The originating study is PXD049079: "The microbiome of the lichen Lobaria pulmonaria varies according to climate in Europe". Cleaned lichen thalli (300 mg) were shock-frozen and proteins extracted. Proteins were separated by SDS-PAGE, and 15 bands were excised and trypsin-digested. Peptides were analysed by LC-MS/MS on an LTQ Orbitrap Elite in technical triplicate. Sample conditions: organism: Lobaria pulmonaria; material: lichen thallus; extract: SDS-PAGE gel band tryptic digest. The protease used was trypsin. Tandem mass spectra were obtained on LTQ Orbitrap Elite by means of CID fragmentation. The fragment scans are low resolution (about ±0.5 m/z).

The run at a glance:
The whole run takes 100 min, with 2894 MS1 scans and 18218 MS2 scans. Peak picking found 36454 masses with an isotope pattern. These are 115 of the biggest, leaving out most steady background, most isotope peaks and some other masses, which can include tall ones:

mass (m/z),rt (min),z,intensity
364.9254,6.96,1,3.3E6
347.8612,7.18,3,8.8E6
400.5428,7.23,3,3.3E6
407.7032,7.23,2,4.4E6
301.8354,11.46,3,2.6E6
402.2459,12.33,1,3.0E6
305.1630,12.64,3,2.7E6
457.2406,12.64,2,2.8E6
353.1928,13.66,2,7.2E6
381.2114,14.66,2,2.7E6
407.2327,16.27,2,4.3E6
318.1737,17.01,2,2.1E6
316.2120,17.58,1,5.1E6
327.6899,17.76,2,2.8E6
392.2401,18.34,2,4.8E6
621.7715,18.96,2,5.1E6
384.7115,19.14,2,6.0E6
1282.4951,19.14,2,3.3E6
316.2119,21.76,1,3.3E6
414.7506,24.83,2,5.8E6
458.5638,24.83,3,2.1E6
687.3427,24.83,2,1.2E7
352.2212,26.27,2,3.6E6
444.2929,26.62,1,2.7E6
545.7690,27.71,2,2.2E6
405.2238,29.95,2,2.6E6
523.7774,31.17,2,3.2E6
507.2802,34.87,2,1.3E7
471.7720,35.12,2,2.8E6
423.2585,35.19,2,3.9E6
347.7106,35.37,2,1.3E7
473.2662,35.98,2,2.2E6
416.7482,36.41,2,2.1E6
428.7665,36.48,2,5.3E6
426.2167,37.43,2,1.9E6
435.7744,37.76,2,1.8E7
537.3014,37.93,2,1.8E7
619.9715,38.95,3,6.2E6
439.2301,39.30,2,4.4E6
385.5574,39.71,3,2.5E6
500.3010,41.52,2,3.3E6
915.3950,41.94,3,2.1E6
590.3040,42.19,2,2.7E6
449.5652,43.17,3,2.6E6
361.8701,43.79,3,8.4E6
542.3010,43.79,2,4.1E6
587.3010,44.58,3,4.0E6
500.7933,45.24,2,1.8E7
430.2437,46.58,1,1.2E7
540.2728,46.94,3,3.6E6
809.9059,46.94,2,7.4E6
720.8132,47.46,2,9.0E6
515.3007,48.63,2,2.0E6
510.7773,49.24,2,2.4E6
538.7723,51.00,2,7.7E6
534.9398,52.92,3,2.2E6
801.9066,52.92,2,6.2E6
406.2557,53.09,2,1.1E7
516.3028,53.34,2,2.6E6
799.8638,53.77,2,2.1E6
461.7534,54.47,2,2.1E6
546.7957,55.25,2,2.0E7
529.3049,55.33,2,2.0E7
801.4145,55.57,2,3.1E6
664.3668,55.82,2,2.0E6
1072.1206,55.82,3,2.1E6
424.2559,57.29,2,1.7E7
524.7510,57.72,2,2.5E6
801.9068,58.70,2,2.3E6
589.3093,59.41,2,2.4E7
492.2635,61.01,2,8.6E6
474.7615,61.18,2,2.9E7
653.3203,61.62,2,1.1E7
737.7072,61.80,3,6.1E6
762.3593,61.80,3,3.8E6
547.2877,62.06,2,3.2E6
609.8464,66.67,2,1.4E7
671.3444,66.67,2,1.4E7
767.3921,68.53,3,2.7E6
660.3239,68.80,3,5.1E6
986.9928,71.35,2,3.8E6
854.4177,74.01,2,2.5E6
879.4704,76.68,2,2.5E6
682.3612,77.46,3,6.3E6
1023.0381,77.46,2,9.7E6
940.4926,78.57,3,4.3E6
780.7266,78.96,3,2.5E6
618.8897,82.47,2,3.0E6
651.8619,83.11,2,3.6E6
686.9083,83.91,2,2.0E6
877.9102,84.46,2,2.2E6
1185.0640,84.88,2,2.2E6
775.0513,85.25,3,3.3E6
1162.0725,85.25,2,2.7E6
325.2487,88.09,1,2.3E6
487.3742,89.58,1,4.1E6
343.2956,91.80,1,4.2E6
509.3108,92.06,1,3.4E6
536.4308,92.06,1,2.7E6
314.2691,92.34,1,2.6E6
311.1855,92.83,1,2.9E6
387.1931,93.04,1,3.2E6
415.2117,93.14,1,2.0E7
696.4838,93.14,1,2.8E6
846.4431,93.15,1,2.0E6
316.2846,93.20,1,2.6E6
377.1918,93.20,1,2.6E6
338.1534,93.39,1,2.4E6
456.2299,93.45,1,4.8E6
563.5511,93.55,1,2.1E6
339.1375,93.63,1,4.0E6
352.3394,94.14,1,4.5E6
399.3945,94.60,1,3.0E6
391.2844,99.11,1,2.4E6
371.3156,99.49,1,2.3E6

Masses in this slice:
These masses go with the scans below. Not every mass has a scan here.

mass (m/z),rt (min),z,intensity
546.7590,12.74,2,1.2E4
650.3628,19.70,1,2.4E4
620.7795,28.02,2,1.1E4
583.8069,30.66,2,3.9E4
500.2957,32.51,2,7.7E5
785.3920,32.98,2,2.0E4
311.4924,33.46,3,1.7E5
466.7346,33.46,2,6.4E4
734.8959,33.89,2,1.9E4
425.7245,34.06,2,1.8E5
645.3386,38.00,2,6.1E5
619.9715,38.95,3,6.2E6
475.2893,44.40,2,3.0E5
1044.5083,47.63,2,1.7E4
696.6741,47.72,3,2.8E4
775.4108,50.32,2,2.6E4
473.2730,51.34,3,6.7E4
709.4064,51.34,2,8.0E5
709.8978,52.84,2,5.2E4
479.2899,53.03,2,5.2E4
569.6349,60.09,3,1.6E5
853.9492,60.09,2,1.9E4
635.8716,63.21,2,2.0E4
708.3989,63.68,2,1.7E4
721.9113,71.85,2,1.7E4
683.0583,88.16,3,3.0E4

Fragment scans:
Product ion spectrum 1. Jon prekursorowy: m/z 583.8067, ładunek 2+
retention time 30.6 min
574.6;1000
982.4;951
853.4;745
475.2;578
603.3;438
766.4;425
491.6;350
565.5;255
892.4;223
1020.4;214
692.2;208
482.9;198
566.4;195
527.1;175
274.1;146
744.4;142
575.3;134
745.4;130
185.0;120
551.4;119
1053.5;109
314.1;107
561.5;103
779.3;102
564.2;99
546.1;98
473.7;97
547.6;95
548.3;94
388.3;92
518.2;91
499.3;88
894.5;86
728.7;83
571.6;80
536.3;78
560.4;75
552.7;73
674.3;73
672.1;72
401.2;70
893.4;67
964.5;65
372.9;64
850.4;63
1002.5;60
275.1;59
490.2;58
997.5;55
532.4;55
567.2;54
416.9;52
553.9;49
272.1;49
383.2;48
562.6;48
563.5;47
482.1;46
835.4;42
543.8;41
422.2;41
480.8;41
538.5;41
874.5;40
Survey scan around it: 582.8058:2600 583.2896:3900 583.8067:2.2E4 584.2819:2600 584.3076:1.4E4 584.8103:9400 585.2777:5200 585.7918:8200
Proposed peptide: LAESYQSLQK
Confidence: 99%
Fragment assignments: 185.0 (b2) | 275.1 (y2) | 314.1 (b3) | 383.2 (b4-18) | 388.3 (y3) | 401.2 (b4) | 475.2 (y4) | 482.9 (y8-18(2+)) | 491.6 (y8(2+)) | 518.2 (y9-18(2+)) | 527.1 (y9(2+)) | 546.1 (b5-18) | 564.2 (b5) | 574.6 (prec-18(2+)) | 603.3 (y5) | 674.3 (b6-18) | 692.2 (b6) | 766.4 (y6) | 779.3 (b7) | 835.4 (y7-18) | 853.4 (y7) | 874.5 (b8-18) | 892.4 (b8) | 893.4 (b8 13C) | 964.5 (y8-18) | 982.4 (y8) | 1002.5 (b9-18) | 1020.4 (b9) | 1053.5 (y9)

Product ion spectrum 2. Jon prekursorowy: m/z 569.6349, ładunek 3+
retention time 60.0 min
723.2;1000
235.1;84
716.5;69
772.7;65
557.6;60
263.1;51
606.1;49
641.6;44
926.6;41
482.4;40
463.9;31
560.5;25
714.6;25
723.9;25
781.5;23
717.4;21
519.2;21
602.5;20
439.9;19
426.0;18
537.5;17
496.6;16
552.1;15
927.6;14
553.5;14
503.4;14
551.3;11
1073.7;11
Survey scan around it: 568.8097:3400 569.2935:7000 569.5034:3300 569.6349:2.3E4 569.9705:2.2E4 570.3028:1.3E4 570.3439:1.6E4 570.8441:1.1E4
Proposed peptide: YVYAHFPINVNLEK
Confidence: 99%
Fragment assignments: 235.1 (a2) | 263.1 (b2) | 463.9 (y8(2+)) | 482.4 (y12(3+)) | 503.4 (y4) | 602.5 (y5) | 606.1 (y10(2+)) | 641.6 (y11(2+)) | 723.2 (y12(2+)) | 781.5 (b6) | 926.6 (y8) | 927.6 (y8 13C) | 1073.7 (y9)

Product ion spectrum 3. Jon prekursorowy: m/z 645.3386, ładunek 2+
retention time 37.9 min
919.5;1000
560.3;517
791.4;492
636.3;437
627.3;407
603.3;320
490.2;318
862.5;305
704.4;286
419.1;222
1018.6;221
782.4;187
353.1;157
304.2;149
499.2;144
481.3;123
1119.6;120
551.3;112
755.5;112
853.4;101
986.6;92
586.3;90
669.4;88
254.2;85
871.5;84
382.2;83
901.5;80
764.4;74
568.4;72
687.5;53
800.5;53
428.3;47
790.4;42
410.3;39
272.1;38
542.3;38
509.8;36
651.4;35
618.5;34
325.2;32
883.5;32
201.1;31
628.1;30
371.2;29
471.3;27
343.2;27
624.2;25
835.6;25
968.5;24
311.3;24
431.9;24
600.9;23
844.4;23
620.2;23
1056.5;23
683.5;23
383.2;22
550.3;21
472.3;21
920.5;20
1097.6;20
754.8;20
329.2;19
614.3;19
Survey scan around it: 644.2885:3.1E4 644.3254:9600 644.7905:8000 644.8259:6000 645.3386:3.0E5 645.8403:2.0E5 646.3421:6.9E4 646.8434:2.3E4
Proposed peptide: AVTVGASTLADER
Confidence: 99%
Fragment assignments: 254.2 (b3-18) | 272.1 (b3) | 304.2 (y2) | 343.2 (a4) | 353.1 (b4-18 or y6(2+)) | 371.2 (b4) | 410.3 (b5-18) | 419.1 (y3) | 428.3 (b5) | 431.9 (y8(2+)) | 471.3 (a6) | 481.3 (b6-18) | 490.2 (y4) | 499.2 (b6) | 509.8 (y10(2+)) | 551.3 (y11-18(2+)) | 560.3 (y11(2+)) | 568.4 (b7-18) | 586.3 (b7 or y5-17) | 603.3 (y5) | 636.3 (prec-18(2+)) | 669.4 (b8-18) | 687.5 (b8) | 704.4 (y6) | 782.4 (b9-18) | 791.4 (y7) | 800.5 (b9) | 844.4 (y8-18) | 853.4 (b10-18) | 862.5 (y8) | 871.5 (b10) | 901.5 (y9-18) | 919.5 (y9) | 920.5 (y9 13C) | 968.5 (b11-18) | 986.6 (b11) | 1018.6 (y10) | 1097.6 (b12-18) | 1119.6 (y11)

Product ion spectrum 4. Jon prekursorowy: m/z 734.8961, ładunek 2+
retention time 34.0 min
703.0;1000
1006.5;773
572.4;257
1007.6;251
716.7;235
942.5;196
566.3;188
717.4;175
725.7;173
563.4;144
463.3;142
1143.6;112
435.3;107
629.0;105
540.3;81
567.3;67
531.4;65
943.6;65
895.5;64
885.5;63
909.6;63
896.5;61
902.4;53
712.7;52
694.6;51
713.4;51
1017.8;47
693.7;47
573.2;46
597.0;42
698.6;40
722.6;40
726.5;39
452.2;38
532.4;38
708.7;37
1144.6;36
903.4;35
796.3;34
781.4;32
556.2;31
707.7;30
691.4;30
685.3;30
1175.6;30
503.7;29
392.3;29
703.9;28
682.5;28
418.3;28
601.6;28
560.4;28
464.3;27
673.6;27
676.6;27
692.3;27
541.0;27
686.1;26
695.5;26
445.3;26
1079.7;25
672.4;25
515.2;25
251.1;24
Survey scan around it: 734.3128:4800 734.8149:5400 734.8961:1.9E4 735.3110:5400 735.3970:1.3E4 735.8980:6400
Proposed peptide: VIIHPLNTESAM(+15.99)K
Confidence: 99%
Fragment assignments: 435.3 (a4 or y4-17) | 445.3 (b4-18) | 452.2 (y4) | 463.3 (b4) | 464.3 (b4 13C) | 560.4 (b5) | 563.4 (y10-18(2+) or y5-18) | 572.4 (y10(2+)) | 629.0 (y11(2+)) | 673.6 (b6) | 682.5 (y6) | 725.7 (prec-18(2+)) | 796.3 (y7) | 909.6 (y8) | 1006.5 (y9) | 1007.6 (y9 13C) | 1017.8 (b9) | 1143.6 (y10) | 1144.6 (y10 13C) | 1175.6 (b11)

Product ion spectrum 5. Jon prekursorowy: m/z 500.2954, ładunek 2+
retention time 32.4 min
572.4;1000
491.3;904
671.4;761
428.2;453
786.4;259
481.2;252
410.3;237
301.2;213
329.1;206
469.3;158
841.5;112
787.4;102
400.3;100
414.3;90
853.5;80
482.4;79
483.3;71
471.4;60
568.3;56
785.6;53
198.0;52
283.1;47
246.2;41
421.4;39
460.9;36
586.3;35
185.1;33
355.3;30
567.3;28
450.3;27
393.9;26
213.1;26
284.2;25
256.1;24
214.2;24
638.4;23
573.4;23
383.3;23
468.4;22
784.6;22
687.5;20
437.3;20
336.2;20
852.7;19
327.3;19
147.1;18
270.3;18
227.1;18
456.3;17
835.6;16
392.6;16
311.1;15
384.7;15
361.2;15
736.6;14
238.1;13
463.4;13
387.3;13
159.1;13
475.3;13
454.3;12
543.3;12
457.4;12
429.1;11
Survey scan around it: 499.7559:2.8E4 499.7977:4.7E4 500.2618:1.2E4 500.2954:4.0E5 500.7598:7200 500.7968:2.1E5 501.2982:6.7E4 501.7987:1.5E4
Proposed peptide: GTGIVASPAVK
Confidence: 99%
Fragment assignments: 198.0 (b3-18) | 246.2 (y2) | 301.2 (a4) | 329.1 (b4) | 400.3 (a5) | 410.3 (b5-18) | 414.3 (y4) | 421.4 (y9(2+)) | 428.2 (b5) | 429.1 (b5 13C) | 481.2 (b6-18) | 482.4 (b6-18 13C) | 491.3 (prec-18(2+)) | 568.3 (b7-18) | 572.4 (y6) | 573.4 (y6 13C) | 586.3 (b7) | 671.4 (y7) | 784.6 (y8) | 841.5 (y9) | 853.5 (b10)

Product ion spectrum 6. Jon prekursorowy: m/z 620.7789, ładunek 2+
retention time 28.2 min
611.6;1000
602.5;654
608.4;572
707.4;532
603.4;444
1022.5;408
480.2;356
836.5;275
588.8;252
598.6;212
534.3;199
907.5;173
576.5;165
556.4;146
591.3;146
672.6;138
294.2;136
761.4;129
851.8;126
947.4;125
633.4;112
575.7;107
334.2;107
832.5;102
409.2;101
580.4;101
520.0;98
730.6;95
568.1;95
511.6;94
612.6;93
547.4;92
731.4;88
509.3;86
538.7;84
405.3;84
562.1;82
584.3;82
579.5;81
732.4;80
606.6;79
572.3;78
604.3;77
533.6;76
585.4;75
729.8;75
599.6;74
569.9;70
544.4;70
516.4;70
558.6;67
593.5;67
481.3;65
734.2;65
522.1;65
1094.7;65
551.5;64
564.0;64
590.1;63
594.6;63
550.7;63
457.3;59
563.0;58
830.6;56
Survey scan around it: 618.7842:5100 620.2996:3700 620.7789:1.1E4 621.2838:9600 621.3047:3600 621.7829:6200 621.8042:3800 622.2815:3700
Proposed peptide: FADAEVQADM(+15.99)K
Confidence: 99%
Fragment assignments: 294.2 (y2) | 334.2 (b3) | 405.3 (b4) | 409.2 (y3) | 480.2 (y4) | 481.3 (y4 13C) | 534.3 (b5) | 547.4 (y10(2+)) | 591.3 (y5-17) | 608.4 (y5) | 611.6 (prec-18(2+)) | 633.4 (b6) | 707.4 (y6) | 761.4 (b7) | 832.5 (b8) | 836.5 (y7) | 907.5 (y8) | 947.4 (b9) | 1022.5 (y9)

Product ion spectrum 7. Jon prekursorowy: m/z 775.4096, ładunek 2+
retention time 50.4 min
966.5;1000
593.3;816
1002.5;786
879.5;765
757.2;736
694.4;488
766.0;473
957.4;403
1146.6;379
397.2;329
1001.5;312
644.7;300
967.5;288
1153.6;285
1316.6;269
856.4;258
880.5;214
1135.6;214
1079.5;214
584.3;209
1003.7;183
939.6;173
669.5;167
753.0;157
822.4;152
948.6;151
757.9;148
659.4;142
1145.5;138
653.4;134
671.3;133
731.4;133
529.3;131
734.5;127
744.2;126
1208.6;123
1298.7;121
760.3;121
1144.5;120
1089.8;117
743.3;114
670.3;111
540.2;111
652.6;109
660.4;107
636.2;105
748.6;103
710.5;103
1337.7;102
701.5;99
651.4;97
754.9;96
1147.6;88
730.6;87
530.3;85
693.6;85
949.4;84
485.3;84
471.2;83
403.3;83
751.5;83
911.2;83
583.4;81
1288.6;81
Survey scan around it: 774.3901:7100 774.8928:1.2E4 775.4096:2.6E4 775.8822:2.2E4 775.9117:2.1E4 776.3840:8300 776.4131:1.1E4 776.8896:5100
Proposed peptide: VLEQ(+0.98)LSGQTPVYSK
Confidence: 99%
Fragment assignments: 397.2 (y3) | 471.2 (b4) | 584.3 (b5) | 593.3 (y5) | 653.4 (b6-18) | 669.5 (y12(2+)) | 671.3 (b6) | 694.4 (y6) | 710.5 (b7-18) | 766.0 (prec-18(2+)) | 822.4 (y7) | 856.4 (b8) | 879.5 (y8) | 880.5 (y8 13C) | 939.6 (b9-18) | 957.4 (b9) | 966.5 (y9) | 967.5 (y9 13C) | 1079.5 (y10) | 1135.6 (b11-18) | 1153.6 (b11) | 1208.6 (y11) | 1298.7 (b12-18) | 1316.6 (b12) | 1337.7 (y12)

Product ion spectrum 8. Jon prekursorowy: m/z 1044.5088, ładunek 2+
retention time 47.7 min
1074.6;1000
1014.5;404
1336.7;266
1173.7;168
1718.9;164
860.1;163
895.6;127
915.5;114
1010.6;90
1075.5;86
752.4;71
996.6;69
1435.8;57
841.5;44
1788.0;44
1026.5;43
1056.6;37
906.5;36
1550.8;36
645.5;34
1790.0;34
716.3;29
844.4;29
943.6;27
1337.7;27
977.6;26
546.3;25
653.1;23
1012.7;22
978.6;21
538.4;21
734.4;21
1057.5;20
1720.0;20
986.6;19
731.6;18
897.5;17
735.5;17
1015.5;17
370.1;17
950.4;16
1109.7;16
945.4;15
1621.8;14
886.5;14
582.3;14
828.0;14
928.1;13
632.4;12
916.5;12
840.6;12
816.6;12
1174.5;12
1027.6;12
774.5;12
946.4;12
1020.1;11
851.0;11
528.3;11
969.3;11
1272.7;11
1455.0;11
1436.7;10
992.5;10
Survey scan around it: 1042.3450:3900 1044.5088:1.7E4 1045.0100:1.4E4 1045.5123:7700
Proposed peptide: AGAVAPGDVYIPAGNTGM(+15.99)EPGK
Confidence: 90%
Fragment assignments: 860.1 (y17(2+)) | 895.6 (y18(2+)) | 906.5 (y9) | 977.6 (y10) | 996.6 (b11-18) | 1014.5 (b11) | 1015.5 (b11 13C) | 1056.6 (y11-18) | 1074.6 (y11) | 1075.5 (y11 13C) | 1336.7 (b15-17) | 1337.7 (b15-17 13C) | 1718.9 (y17) | 1720.0 (y17 13C) | 1788.0 (b19) | 1790.0 (y18)

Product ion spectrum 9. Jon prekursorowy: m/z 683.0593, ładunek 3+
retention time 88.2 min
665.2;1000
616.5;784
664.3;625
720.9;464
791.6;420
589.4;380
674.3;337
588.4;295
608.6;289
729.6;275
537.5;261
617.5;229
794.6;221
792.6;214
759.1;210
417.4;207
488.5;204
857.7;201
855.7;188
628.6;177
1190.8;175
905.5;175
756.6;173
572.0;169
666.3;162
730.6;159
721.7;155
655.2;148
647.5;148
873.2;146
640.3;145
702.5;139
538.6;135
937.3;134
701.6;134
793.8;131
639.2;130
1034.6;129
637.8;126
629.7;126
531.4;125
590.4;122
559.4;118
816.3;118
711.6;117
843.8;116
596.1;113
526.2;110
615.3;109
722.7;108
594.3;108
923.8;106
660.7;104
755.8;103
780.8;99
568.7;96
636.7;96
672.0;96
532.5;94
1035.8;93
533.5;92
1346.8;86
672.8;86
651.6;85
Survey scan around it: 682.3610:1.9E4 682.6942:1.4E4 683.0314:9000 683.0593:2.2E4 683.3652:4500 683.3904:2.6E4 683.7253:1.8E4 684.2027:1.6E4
Proposed peptide: (-17.03)-QLIQAALALEGVQLGAALER
Confidence: 99%
Fragment assignments: 417.4 (y3) | 488.5 (y4) | 537.5 (b5) | 559.4 (y5) | 572.0 (y11(2+)) | 596.1 (b12(2+)) | 608.6 (b6) | 616.5 (y6) | 617.5 (y6 13C) | 628.6 (y12(2+)) | 664.3 (y13(2+)) | 729.6 (y7) | 730.6 (y7 13C) | 780.8 (b16(2+)) | 791.6 (y16(2+)) | 816.3 (b17(2+)) | 855.7 (y17(2+)) | 857.7 (y8) | 937.3 (b19(2+)) | 1190.8 (b12)

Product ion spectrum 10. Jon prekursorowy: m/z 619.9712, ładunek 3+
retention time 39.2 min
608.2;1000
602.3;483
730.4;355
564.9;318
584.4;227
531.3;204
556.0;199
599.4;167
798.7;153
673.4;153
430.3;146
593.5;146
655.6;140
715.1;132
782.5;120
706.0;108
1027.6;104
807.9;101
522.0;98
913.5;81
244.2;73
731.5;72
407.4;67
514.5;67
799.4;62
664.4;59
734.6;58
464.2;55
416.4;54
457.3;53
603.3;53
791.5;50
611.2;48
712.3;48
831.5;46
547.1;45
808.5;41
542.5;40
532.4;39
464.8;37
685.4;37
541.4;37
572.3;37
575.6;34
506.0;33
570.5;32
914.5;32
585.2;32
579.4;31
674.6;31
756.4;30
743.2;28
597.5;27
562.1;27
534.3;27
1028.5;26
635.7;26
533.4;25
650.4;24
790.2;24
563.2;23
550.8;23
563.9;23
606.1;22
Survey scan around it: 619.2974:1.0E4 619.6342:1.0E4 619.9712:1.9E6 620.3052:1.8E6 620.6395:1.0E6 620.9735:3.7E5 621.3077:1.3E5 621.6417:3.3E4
Proposed peptide: none found

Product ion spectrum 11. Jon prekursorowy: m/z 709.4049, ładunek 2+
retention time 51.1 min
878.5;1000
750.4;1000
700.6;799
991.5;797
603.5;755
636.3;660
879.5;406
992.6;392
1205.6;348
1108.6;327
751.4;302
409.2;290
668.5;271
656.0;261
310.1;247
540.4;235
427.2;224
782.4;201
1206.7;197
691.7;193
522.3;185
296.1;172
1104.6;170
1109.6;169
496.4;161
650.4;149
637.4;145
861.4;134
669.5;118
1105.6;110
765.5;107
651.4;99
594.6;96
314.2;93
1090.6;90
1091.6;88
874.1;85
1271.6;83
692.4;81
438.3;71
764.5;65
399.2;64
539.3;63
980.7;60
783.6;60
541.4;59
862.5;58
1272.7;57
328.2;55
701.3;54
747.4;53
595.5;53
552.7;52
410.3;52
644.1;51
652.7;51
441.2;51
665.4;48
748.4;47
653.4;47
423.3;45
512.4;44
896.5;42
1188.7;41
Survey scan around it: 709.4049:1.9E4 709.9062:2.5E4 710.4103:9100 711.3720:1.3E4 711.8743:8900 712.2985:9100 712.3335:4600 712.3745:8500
Proposed peptide: IVTIIQNPTQYK
Confidence: 99%
Fragment assignments: 296.1 (b3-18) | 310.1 (y2) | 314.2 (b3) | 399.2 (a4) | 409.2 (b4-18) | 427.2 (b4) | 438.3 (y3) | 496.4 (y8(2+)) | 512.4 (a5) | 522.3 (y4-17 or b5-18) | 539.3 (y4) | 540.4 (b5) | 541.4 (b5 13C) | 552.7 (y9(2+)) | 603.5 (y10(2+)) | 636.3 (y5) | 637.4 (y5 13C) | 650.4 (b6-18) | 668.5 (b6) | 669.5 (b6 13C) | 700.6 (prec-18(2+)) | 750.4 (y6) | 751.4 (y6 13C) | 764.5 (b7-18) | 765.5 (b7-17) | 782.4 (b7) | 783.6 (b7 13C) | 861.4 (y7-17 or b8-18) | 878.5 (y7) | 980.7 (b9) | 991.5 (y8) | 992.6 (y8 13C) | 1090.6 (b10-18) | 1104.6 (y9) | 1105.6 (y9 13C) | 1108.6 (b10) | 1109.6 (b10 13C) | 1188.7 (y10-17) | 1205.6 (y10) | 1206.7 (y10 13C) | 1271.6 (b11) | 1272.7 (b11 13C)

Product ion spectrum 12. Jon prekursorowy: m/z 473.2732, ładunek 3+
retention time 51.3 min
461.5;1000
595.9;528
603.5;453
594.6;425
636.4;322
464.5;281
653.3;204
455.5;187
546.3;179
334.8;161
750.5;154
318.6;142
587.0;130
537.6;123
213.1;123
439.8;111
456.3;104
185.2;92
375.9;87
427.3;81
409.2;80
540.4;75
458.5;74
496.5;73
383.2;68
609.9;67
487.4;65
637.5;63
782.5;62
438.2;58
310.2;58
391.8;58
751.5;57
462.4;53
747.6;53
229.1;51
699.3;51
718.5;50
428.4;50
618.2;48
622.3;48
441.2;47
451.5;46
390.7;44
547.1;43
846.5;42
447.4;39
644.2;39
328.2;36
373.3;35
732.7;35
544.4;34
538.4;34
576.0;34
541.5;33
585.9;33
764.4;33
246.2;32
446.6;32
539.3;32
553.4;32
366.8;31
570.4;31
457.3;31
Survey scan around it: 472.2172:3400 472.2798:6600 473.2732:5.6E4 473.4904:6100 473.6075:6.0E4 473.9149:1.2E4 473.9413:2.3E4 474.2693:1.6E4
The same neutral mass as scan 11, at another charge and at about the same time. Shared peaks include that scan's b4, b5, b7, y2, y3, y5, y6 and y10(2+).
Proposed peptide: IVTIIQNPTQYK
Confidence: 99%
Fragment assignments: 185.2 (a2) | 213.1 (b2) | 310.2 (y2) | 318.6 (y5(2+)) | 334.8 (b6(2+)) | 375.9 (y6(2+)) | 409.2 (b4-18) | 427.3 (b4) | 438.2 (y3) | 439.8 (y7(2+)) | 540.4 (b5) | 541.5 (b5 13C) | 594.6 (y10-18(2+)) | 603.5 (y10(2+)) | 636.4 (y5) | 637.5 (y5 13C) | 653.3 (y11(2+)) | 750.5 (y6) | 751.5 (y6 13C) | 782.5 (b7)

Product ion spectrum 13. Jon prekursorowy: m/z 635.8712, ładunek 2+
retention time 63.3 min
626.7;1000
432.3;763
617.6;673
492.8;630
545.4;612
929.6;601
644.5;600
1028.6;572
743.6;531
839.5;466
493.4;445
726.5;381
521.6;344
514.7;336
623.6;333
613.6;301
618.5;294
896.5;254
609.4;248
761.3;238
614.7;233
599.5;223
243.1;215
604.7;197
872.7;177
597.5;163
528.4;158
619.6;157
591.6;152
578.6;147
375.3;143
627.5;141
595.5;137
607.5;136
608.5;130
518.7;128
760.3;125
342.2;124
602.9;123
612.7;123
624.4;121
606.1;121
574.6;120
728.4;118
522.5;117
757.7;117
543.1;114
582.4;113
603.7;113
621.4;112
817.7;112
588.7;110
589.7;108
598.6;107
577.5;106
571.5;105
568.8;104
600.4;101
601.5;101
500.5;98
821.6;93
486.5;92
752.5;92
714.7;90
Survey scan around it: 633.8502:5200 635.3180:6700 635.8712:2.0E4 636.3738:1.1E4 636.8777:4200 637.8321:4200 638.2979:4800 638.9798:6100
Proposed peptide: LEVGEVVIGTVR
Confidence: 99%
Fragment assignments: 243.1 (b2) | 342.2 (b3) | 375.3 (y3) | 432.3 (y4) | 528.4 (b5 or y5-17) | 545.4 (y5) | 609.4 (b6-18) | 626.7 (prec-18(2+)) | 644.5 (y6) | 726.5 (b7) | 743.6 (y7) | 821.6 (b8-18) | 839.5 (b8) | 872.7 (y8) | 896.5 (b9) | 929.6 (y9) | 1028.6 (y10)

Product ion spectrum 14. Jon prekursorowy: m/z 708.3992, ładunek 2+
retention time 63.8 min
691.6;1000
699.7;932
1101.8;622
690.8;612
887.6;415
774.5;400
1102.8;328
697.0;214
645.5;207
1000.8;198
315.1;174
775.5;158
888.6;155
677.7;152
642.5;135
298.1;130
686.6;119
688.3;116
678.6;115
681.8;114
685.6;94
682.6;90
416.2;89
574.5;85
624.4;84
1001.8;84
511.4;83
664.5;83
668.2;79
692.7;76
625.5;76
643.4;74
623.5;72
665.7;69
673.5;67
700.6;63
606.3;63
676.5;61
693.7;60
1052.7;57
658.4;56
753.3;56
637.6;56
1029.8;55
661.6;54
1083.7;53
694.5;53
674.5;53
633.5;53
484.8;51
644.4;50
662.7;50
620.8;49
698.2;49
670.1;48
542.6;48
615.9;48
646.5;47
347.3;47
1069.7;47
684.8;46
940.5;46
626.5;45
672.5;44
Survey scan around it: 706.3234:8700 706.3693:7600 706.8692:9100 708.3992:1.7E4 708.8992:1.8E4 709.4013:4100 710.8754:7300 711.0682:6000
Proposed peptide: WQTLIEANITVK
Confidence: 99%
Fragment assignments: 298.1 (b2-17) | 315.1 (b2) | 347.3 (y3) | 416.2 (b3) | 511.4 (b4-18) | 574.5 (y5) | 624.4 (b5-18) | 642.5 (b5) | 643.4 (b5 13C) | 645.5 (y6) | 646.5 (y6 13C) | 699.7 (prec-18(2+)) | 774.5 (y7) | 775.5 (y7 13C) | 887.6 (y8) | 888.6 (y8 13C) | 1000.8 (y9) | 1001.8 (y9 13C) | 1052.7 (b9-17) | 1069.7 (b9) | 1083.7 (y10-18) | 1101.8 (y10) | 1102.8 (y10 13C)

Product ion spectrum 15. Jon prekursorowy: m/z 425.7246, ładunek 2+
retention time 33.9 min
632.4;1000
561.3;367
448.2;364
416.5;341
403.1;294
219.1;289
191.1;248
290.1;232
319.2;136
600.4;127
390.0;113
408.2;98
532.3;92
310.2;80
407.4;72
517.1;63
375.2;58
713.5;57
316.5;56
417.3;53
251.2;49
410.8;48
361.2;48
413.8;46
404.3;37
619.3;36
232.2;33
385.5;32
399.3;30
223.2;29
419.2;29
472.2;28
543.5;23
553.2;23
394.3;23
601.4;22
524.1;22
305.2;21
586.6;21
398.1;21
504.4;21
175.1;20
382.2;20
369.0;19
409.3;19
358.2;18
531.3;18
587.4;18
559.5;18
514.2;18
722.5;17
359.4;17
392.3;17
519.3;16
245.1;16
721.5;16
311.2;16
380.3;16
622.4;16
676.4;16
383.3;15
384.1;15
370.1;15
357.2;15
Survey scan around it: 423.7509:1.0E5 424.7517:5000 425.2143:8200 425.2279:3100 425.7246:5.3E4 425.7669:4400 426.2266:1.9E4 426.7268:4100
Proposed peptide: AFAITDGR
Confidence: 95%
Fragment assignments: 191.1 (a2) | 219.1 (b2) | 232.2 (y2) | 290.1 (b3) | 375.2 (a4) | 390.0 (y7(2+)) | 403.1 (b4) | 416.5 (prec-18(2+)) | 448.2 (y4) | 504.4 (b5) | 561.3 (y5) | 619.3 (b6) | 632.4 (y6)

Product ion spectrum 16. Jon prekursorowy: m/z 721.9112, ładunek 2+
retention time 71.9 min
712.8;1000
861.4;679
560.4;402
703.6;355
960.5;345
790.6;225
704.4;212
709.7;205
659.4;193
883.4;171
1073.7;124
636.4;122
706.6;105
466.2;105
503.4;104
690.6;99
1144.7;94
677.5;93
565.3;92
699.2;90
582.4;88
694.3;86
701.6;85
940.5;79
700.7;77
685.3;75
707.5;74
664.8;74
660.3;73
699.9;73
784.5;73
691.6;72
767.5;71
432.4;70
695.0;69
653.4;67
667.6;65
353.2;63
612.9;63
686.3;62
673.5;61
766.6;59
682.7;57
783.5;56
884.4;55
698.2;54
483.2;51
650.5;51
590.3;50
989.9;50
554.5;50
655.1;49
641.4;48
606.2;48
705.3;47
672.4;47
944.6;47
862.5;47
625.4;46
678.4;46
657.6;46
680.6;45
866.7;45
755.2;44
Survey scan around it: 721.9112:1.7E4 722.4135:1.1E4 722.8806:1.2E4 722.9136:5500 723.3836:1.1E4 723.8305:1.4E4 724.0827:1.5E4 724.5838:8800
Proposed peptide: QGLALVAMVGAGVTR
Confidence: 99%
Fragment assignments: 353.2 (b4-17) | 432.4 (y4) | 466.2 (b5-17) | 483.2 (b5) | 503.4 (y5) | 560.4 (y6) | 565.3 (b6-17) | 582.4 (b6) | 625.4 (a7) | 636.4 (b7-17) | 641.4 (y7-18) | 653.4 (b7) | 659.4 (y7) | 660.3 (y7 13C) | 712.8 (prec-18(2+)) | 767.5 (b8-17) | 784.5 (b8) | 790.6 (y8) | 861.4 (y9) | 862.5 (y9 13C) | 883.4 (b9) | 884.4 (b9 13C) | 940.5 (b10) | 960.5 (y10) | 1073.7 (y11) | 1144.7 (y12)

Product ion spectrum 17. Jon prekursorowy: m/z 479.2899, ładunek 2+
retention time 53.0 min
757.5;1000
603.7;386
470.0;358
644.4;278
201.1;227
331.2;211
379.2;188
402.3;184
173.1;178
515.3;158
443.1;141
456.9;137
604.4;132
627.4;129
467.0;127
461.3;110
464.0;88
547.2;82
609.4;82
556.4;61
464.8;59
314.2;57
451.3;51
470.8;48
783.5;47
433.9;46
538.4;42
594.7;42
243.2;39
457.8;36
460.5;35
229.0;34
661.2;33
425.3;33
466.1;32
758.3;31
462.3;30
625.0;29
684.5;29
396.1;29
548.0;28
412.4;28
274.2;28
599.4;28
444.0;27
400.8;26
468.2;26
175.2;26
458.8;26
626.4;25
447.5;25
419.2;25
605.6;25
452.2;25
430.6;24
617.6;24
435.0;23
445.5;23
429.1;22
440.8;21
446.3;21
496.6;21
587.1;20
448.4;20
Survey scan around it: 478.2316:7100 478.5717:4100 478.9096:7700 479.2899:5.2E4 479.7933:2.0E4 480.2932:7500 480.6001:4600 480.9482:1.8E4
Proposed peptide: TVLELAGVR
Confidence: 99%
Fragment assignments: 173.1 (a2) | 175.2 (y1) | 201.1 (b2) | 274.2 (y2) | 331.2 (y3) | 379.2 (y7(2+)) | 402.3 (y4) | 425.3 (b4-18) | 470.0 (prec-18(2+)) | 515.3 (y5) | 538.4 (b5-18) | 556.4 (b5) | 609.4 (b6-18) | 626.4 (y6-18) | 627.4 (b6) | 644.4 (y6) | 684.5 (b7) | 757.5 (y7) | 783.5 (b8)

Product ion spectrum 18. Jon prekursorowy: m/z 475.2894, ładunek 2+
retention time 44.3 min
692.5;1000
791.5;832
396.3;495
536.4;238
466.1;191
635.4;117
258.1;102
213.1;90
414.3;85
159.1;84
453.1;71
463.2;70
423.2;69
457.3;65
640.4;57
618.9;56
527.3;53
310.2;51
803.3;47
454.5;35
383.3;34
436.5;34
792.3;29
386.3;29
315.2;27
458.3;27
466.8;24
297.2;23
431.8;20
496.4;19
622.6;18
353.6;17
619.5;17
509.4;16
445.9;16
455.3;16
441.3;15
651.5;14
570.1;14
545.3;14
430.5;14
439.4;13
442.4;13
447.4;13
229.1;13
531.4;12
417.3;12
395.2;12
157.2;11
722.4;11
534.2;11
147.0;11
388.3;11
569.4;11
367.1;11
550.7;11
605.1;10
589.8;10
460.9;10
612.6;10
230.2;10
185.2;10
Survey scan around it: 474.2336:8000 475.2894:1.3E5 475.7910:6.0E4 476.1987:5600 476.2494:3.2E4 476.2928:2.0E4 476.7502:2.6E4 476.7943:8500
Proposed peptide: SAVGVILYK
Confidence: 99%
Fragment assignments: 159.1 (b2) | 258.1 (b3) | 297.2 (b4-18) | 310.2 (y2) | 315.2 (b4) | 386.3 (a5) | 396.3 (y7(2+) or b5-18) | 414.3 (b5) | 423.2 (y3) | 466.1 (prec-18(2+)) | 527.3 (b6) | 536.4 (y4) | 635.4 (y5) | 640.4 (b7) | 692.5 (y6) | 791.5 (y7) | 792.3 (y7 13C)

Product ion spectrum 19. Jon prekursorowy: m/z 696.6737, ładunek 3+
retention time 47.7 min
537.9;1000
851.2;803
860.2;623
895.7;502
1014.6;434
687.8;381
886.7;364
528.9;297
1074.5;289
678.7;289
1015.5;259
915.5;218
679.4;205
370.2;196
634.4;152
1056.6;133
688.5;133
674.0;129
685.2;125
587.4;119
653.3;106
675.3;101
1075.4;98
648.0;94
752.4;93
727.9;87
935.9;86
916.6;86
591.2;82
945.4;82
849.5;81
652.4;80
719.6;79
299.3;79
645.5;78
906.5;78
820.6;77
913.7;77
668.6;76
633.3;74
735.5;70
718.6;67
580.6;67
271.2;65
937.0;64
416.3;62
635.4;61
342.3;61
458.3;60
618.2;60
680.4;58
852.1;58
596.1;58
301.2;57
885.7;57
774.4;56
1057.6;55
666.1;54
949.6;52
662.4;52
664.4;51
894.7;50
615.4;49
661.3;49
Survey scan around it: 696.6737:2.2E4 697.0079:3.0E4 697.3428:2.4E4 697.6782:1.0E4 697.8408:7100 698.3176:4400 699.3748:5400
The same neutral mass as scan 8, at another charge and at about the same time. Recurring here: scan 8's b11, y9, y11, y17(2+) and y18(2+).
Proposed peptide: AGAVAPGDVYIPAGNTGM(+15.99)EPGK
Confidence: 75%
Lower-ranked matches: AGAVAPGDVYIPAGNTGMEP(+15.99)GK - 15%
Fragment assignments (top candidate): 299.3 (b4) | 301.2 (y3) | 370.2 (b5) | 528.9 (y11-18(2+)) | 537.9 (y11(2+)) | 634.4 (y6) | 635.4 (y6 13C) | 727.9 (b16(2+)) | 735.5 (y7) | 849.5 (y8) | 851.2 (y17-18(2+)) | 860.2 (y17(2+)) | 894.7 (b19(2+)) | 895.7 (y18(2+)) | 906.5 (y9) | 945.4 (y19(2+)) | 1014.6 (b11) | 1015.5 (b11 13C) | 1074.5 (y11) | 1075.4 (y11 13C)

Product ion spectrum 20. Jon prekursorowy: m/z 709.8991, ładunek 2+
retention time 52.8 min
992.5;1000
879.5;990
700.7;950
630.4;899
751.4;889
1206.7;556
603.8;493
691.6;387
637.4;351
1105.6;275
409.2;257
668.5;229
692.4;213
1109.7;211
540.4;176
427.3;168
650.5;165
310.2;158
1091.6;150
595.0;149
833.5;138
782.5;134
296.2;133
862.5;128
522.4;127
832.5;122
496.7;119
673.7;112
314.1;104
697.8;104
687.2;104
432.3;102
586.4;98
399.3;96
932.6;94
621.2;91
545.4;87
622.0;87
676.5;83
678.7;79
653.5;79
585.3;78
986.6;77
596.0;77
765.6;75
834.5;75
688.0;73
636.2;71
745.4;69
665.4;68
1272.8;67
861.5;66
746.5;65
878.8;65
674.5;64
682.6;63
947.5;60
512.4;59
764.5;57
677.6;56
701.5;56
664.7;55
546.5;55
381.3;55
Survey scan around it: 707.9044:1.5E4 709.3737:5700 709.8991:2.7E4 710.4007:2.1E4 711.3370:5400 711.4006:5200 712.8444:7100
Compared with scan 12, this peptide measures about 0.99 Da heavier. Shared peaks include scan 12's b4, b7, y2, y10(2+) and y11(2+).
Proposed peptide: IVTIIQNPTQ(+0.98)YK
Confidence: 95%
Fragment assignments: 296.2 (b3-18) | 310.2 (y2) | 314.1 (b3) | 399.3 (a4) | 409.2 (b4-18) | 427.3 (b4) | 496.7 (y8(2+)) | 512.4 (a5) | 522.4 (b5-18) | 540.4 (y4 or b5) | 595.0 (y10-18(2+)) | 603.8 (y10(2+)) | 637.4 (y5) | 650.5 (b6-18) | 653.5 (y11(2+)) | 668.5 (b6) | 700.7 (prec-18(2+)) | 751.4 (y6) | 764.5 (b7-18) | 765.6 (b7-17) | 782.5 (b7) | 862.5 (b8-17) | 879.5 (y7) | 992.5 (y8) | 1091.6 (b10-18) | 1105.6 (y9) | 1109.7 (b10) | 1206.7 (y10) | 1272.8 (b11)

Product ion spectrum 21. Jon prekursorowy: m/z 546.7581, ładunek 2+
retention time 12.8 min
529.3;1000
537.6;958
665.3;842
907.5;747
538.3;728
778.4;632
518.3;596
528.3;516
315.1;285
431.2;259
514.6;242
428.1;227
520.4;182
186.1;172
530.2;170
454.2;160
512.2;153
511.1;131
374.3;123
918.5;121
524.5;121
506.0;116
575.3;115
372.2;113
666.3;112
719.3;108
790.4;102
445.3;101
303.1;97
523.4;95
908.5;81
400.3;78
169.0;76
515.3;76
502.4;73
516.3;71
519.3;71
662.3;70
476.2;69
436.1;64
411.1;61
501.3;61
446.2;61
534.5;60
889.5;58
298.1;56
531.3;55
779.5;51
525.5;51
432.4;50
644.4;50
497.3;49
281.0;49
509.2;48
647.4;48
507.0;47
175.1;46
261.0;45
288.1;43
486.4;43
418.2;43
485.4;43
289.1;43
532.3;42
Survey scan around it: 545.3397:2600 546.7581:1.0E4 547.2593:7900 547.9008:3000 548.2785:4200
Proposed peptide: GQEIM(+15.99)SGAQR
Confidence: 99%
Fragment assignments: 169.0 (b2-17) | 175.1 (y1) | 186.1 (b2) | 298.1 (b3-17) | 303.1 (y2) | 315.1 (b3) | 374.3 (y3) | 400.3 (a4) | 411.1 (b4-17) | 428.1 (b4) | 431.2 (y4) | 432.4 (y4 13C) | 445.3 (y8-18(2+)) | 454.2 (y8(2+)) | 501.3 (y5-17) | 518.3 (y5) | 519.3 (y5 13C) | 537.6 (prec-18(2+)) | 575.3 (b5) | 644.4 (b6-18) | 647.4 (y6-18) | 662.3 (b6) | 665.3 (y6) | 666.3 (y6 13C) | 719.3 (b7) | 778.4 (y7) | 779.5 (y7 13C) | 790.4 (b8) | 907.5 (y8) | 908.5 (y8 13C) | 918.5 (b9)

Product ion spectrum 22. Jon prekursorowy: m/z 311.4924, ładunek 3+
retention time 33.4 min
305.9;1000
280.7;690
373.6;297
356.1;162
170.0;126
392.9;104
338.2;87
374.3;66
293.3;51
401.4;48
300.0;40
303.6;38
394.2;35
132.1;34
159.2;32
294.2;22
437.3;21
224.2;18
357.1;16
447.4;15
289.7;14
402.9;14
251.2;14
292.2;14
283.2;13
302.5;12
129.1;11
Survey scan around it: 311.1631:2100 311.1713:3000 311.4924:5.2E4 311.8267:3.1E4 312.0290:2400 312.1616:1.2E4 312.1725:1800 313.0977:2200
Proposed peptide: WADLHYK
Confidence: 90%
Fragment assignments: 280.7 (y4(2+)) | 305.9 (prec-18(3+)) | 338.2 (y5(2+)) | 356.1 (b3-17) | 357.1 (b3-17 13C) | 373.6 (y6(2+))

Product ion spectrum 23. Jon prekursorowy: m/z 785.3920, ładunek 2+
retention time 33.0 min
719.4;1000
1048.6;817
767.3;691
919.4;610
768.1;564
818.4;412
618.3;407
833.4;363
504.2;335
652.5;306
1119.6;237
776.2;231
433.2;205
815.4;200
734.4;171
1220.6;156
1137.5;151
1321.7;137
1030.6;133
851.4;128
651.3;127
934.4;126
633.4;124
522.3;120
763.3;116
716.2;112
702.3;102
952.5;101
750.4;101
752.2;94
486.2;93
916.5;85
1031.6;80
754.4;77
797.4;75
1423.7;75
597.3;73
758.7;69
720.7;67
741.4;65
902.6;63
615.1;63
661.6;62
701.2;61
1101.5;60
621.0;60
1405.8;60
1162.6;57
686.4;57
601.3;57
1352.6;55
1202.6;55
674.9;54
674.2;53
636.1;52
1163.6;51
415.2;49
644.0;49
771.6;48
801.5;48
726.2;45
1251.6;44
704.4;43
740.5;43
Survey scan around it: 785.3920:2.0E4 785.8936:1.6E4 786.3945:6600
Proposed peptide: TFTTAETVTNANTAK
Confidence: 99%
Fragment assignments: 415.2 (y4-18) | 433.2 (y4 or b4-18) | 486.2 (y5-18) | 504.2 (y5 or b5-18) | 522.3 (b5) | 601.3 (y6-17) | 618.3 (y6) | 633.4 (b6-18) | 651.3 (b6) | 652.5 (y13-18(2+)) | 702.3 (y7-17) | 719.4 (y7) | 734.4 (b7-18) | 776.2 (prec-18(2+)) | 818.4 (y8) | 833.4 (b8-18) | 851.4 (b8) | 919.4 (y9) | 934.4 (b9-18) | 952.5 (b9) | 1048.6 (y10) | 1101.5 (y11-18) | 1119.6 (y11) | 1137.5 (b11) | 1202.6 (y12-18) | 1220.6 (y12) | 1251.6 (b12) | 1321.7 (y13) | 1352.6 (b13) | 1423.7 (b14)

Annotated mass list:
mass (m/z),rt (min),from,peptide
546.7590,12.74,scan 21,GQEIM(+15.99)SGAQR
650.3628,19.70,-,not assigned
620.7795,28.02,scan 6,FADAEVQADM(+15.99)K
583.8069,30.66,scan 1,LAESYQSLQK
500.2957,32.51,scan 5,GTGIVASPAVK
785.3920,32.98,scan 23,TFTTAETVTNANTAK
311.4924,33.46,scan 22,WADLHYK
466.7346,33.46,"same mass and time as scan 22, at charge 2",WADLHYK
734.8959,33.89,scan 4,VIIHPLNTESAM(+15.99)K
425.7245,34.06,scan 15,AFAITDGR
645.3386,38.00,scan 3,AVTVGASTLADER
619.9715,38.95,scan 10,not assigned
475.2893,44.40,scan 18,SAVGVILYK
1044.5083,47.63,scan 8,AGAVAPGDVYIPAGNTGM(+15.99)EPGK
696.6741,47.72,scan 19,AGAVAPGDVYIPAGNTGM(+15.99)EPGK (site uncertain)
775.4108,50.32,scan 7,VLEQ(+0.98)LSGQTPVYSK
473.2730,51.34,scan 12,IVTIIQNPTQYK
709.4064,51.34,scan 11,IVTIIQNPTQYK
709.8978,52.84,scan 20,IVTIIQNPTQ(+0.98)YK
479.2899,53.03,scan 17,TVLELAGVR
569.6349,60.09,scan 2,YVYAHFPINVNLEK
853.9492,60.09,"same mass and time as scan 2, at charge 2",YVYAHFPINVNLEK
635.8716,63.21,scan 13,LEVGEVVIGTVR
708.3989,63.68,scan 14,WQTLIEANITVK
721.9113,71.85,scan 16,QGLALVAMVGAGVTR
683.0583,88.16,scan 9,(-17.03)-QLIQAALALEGVQLGAALER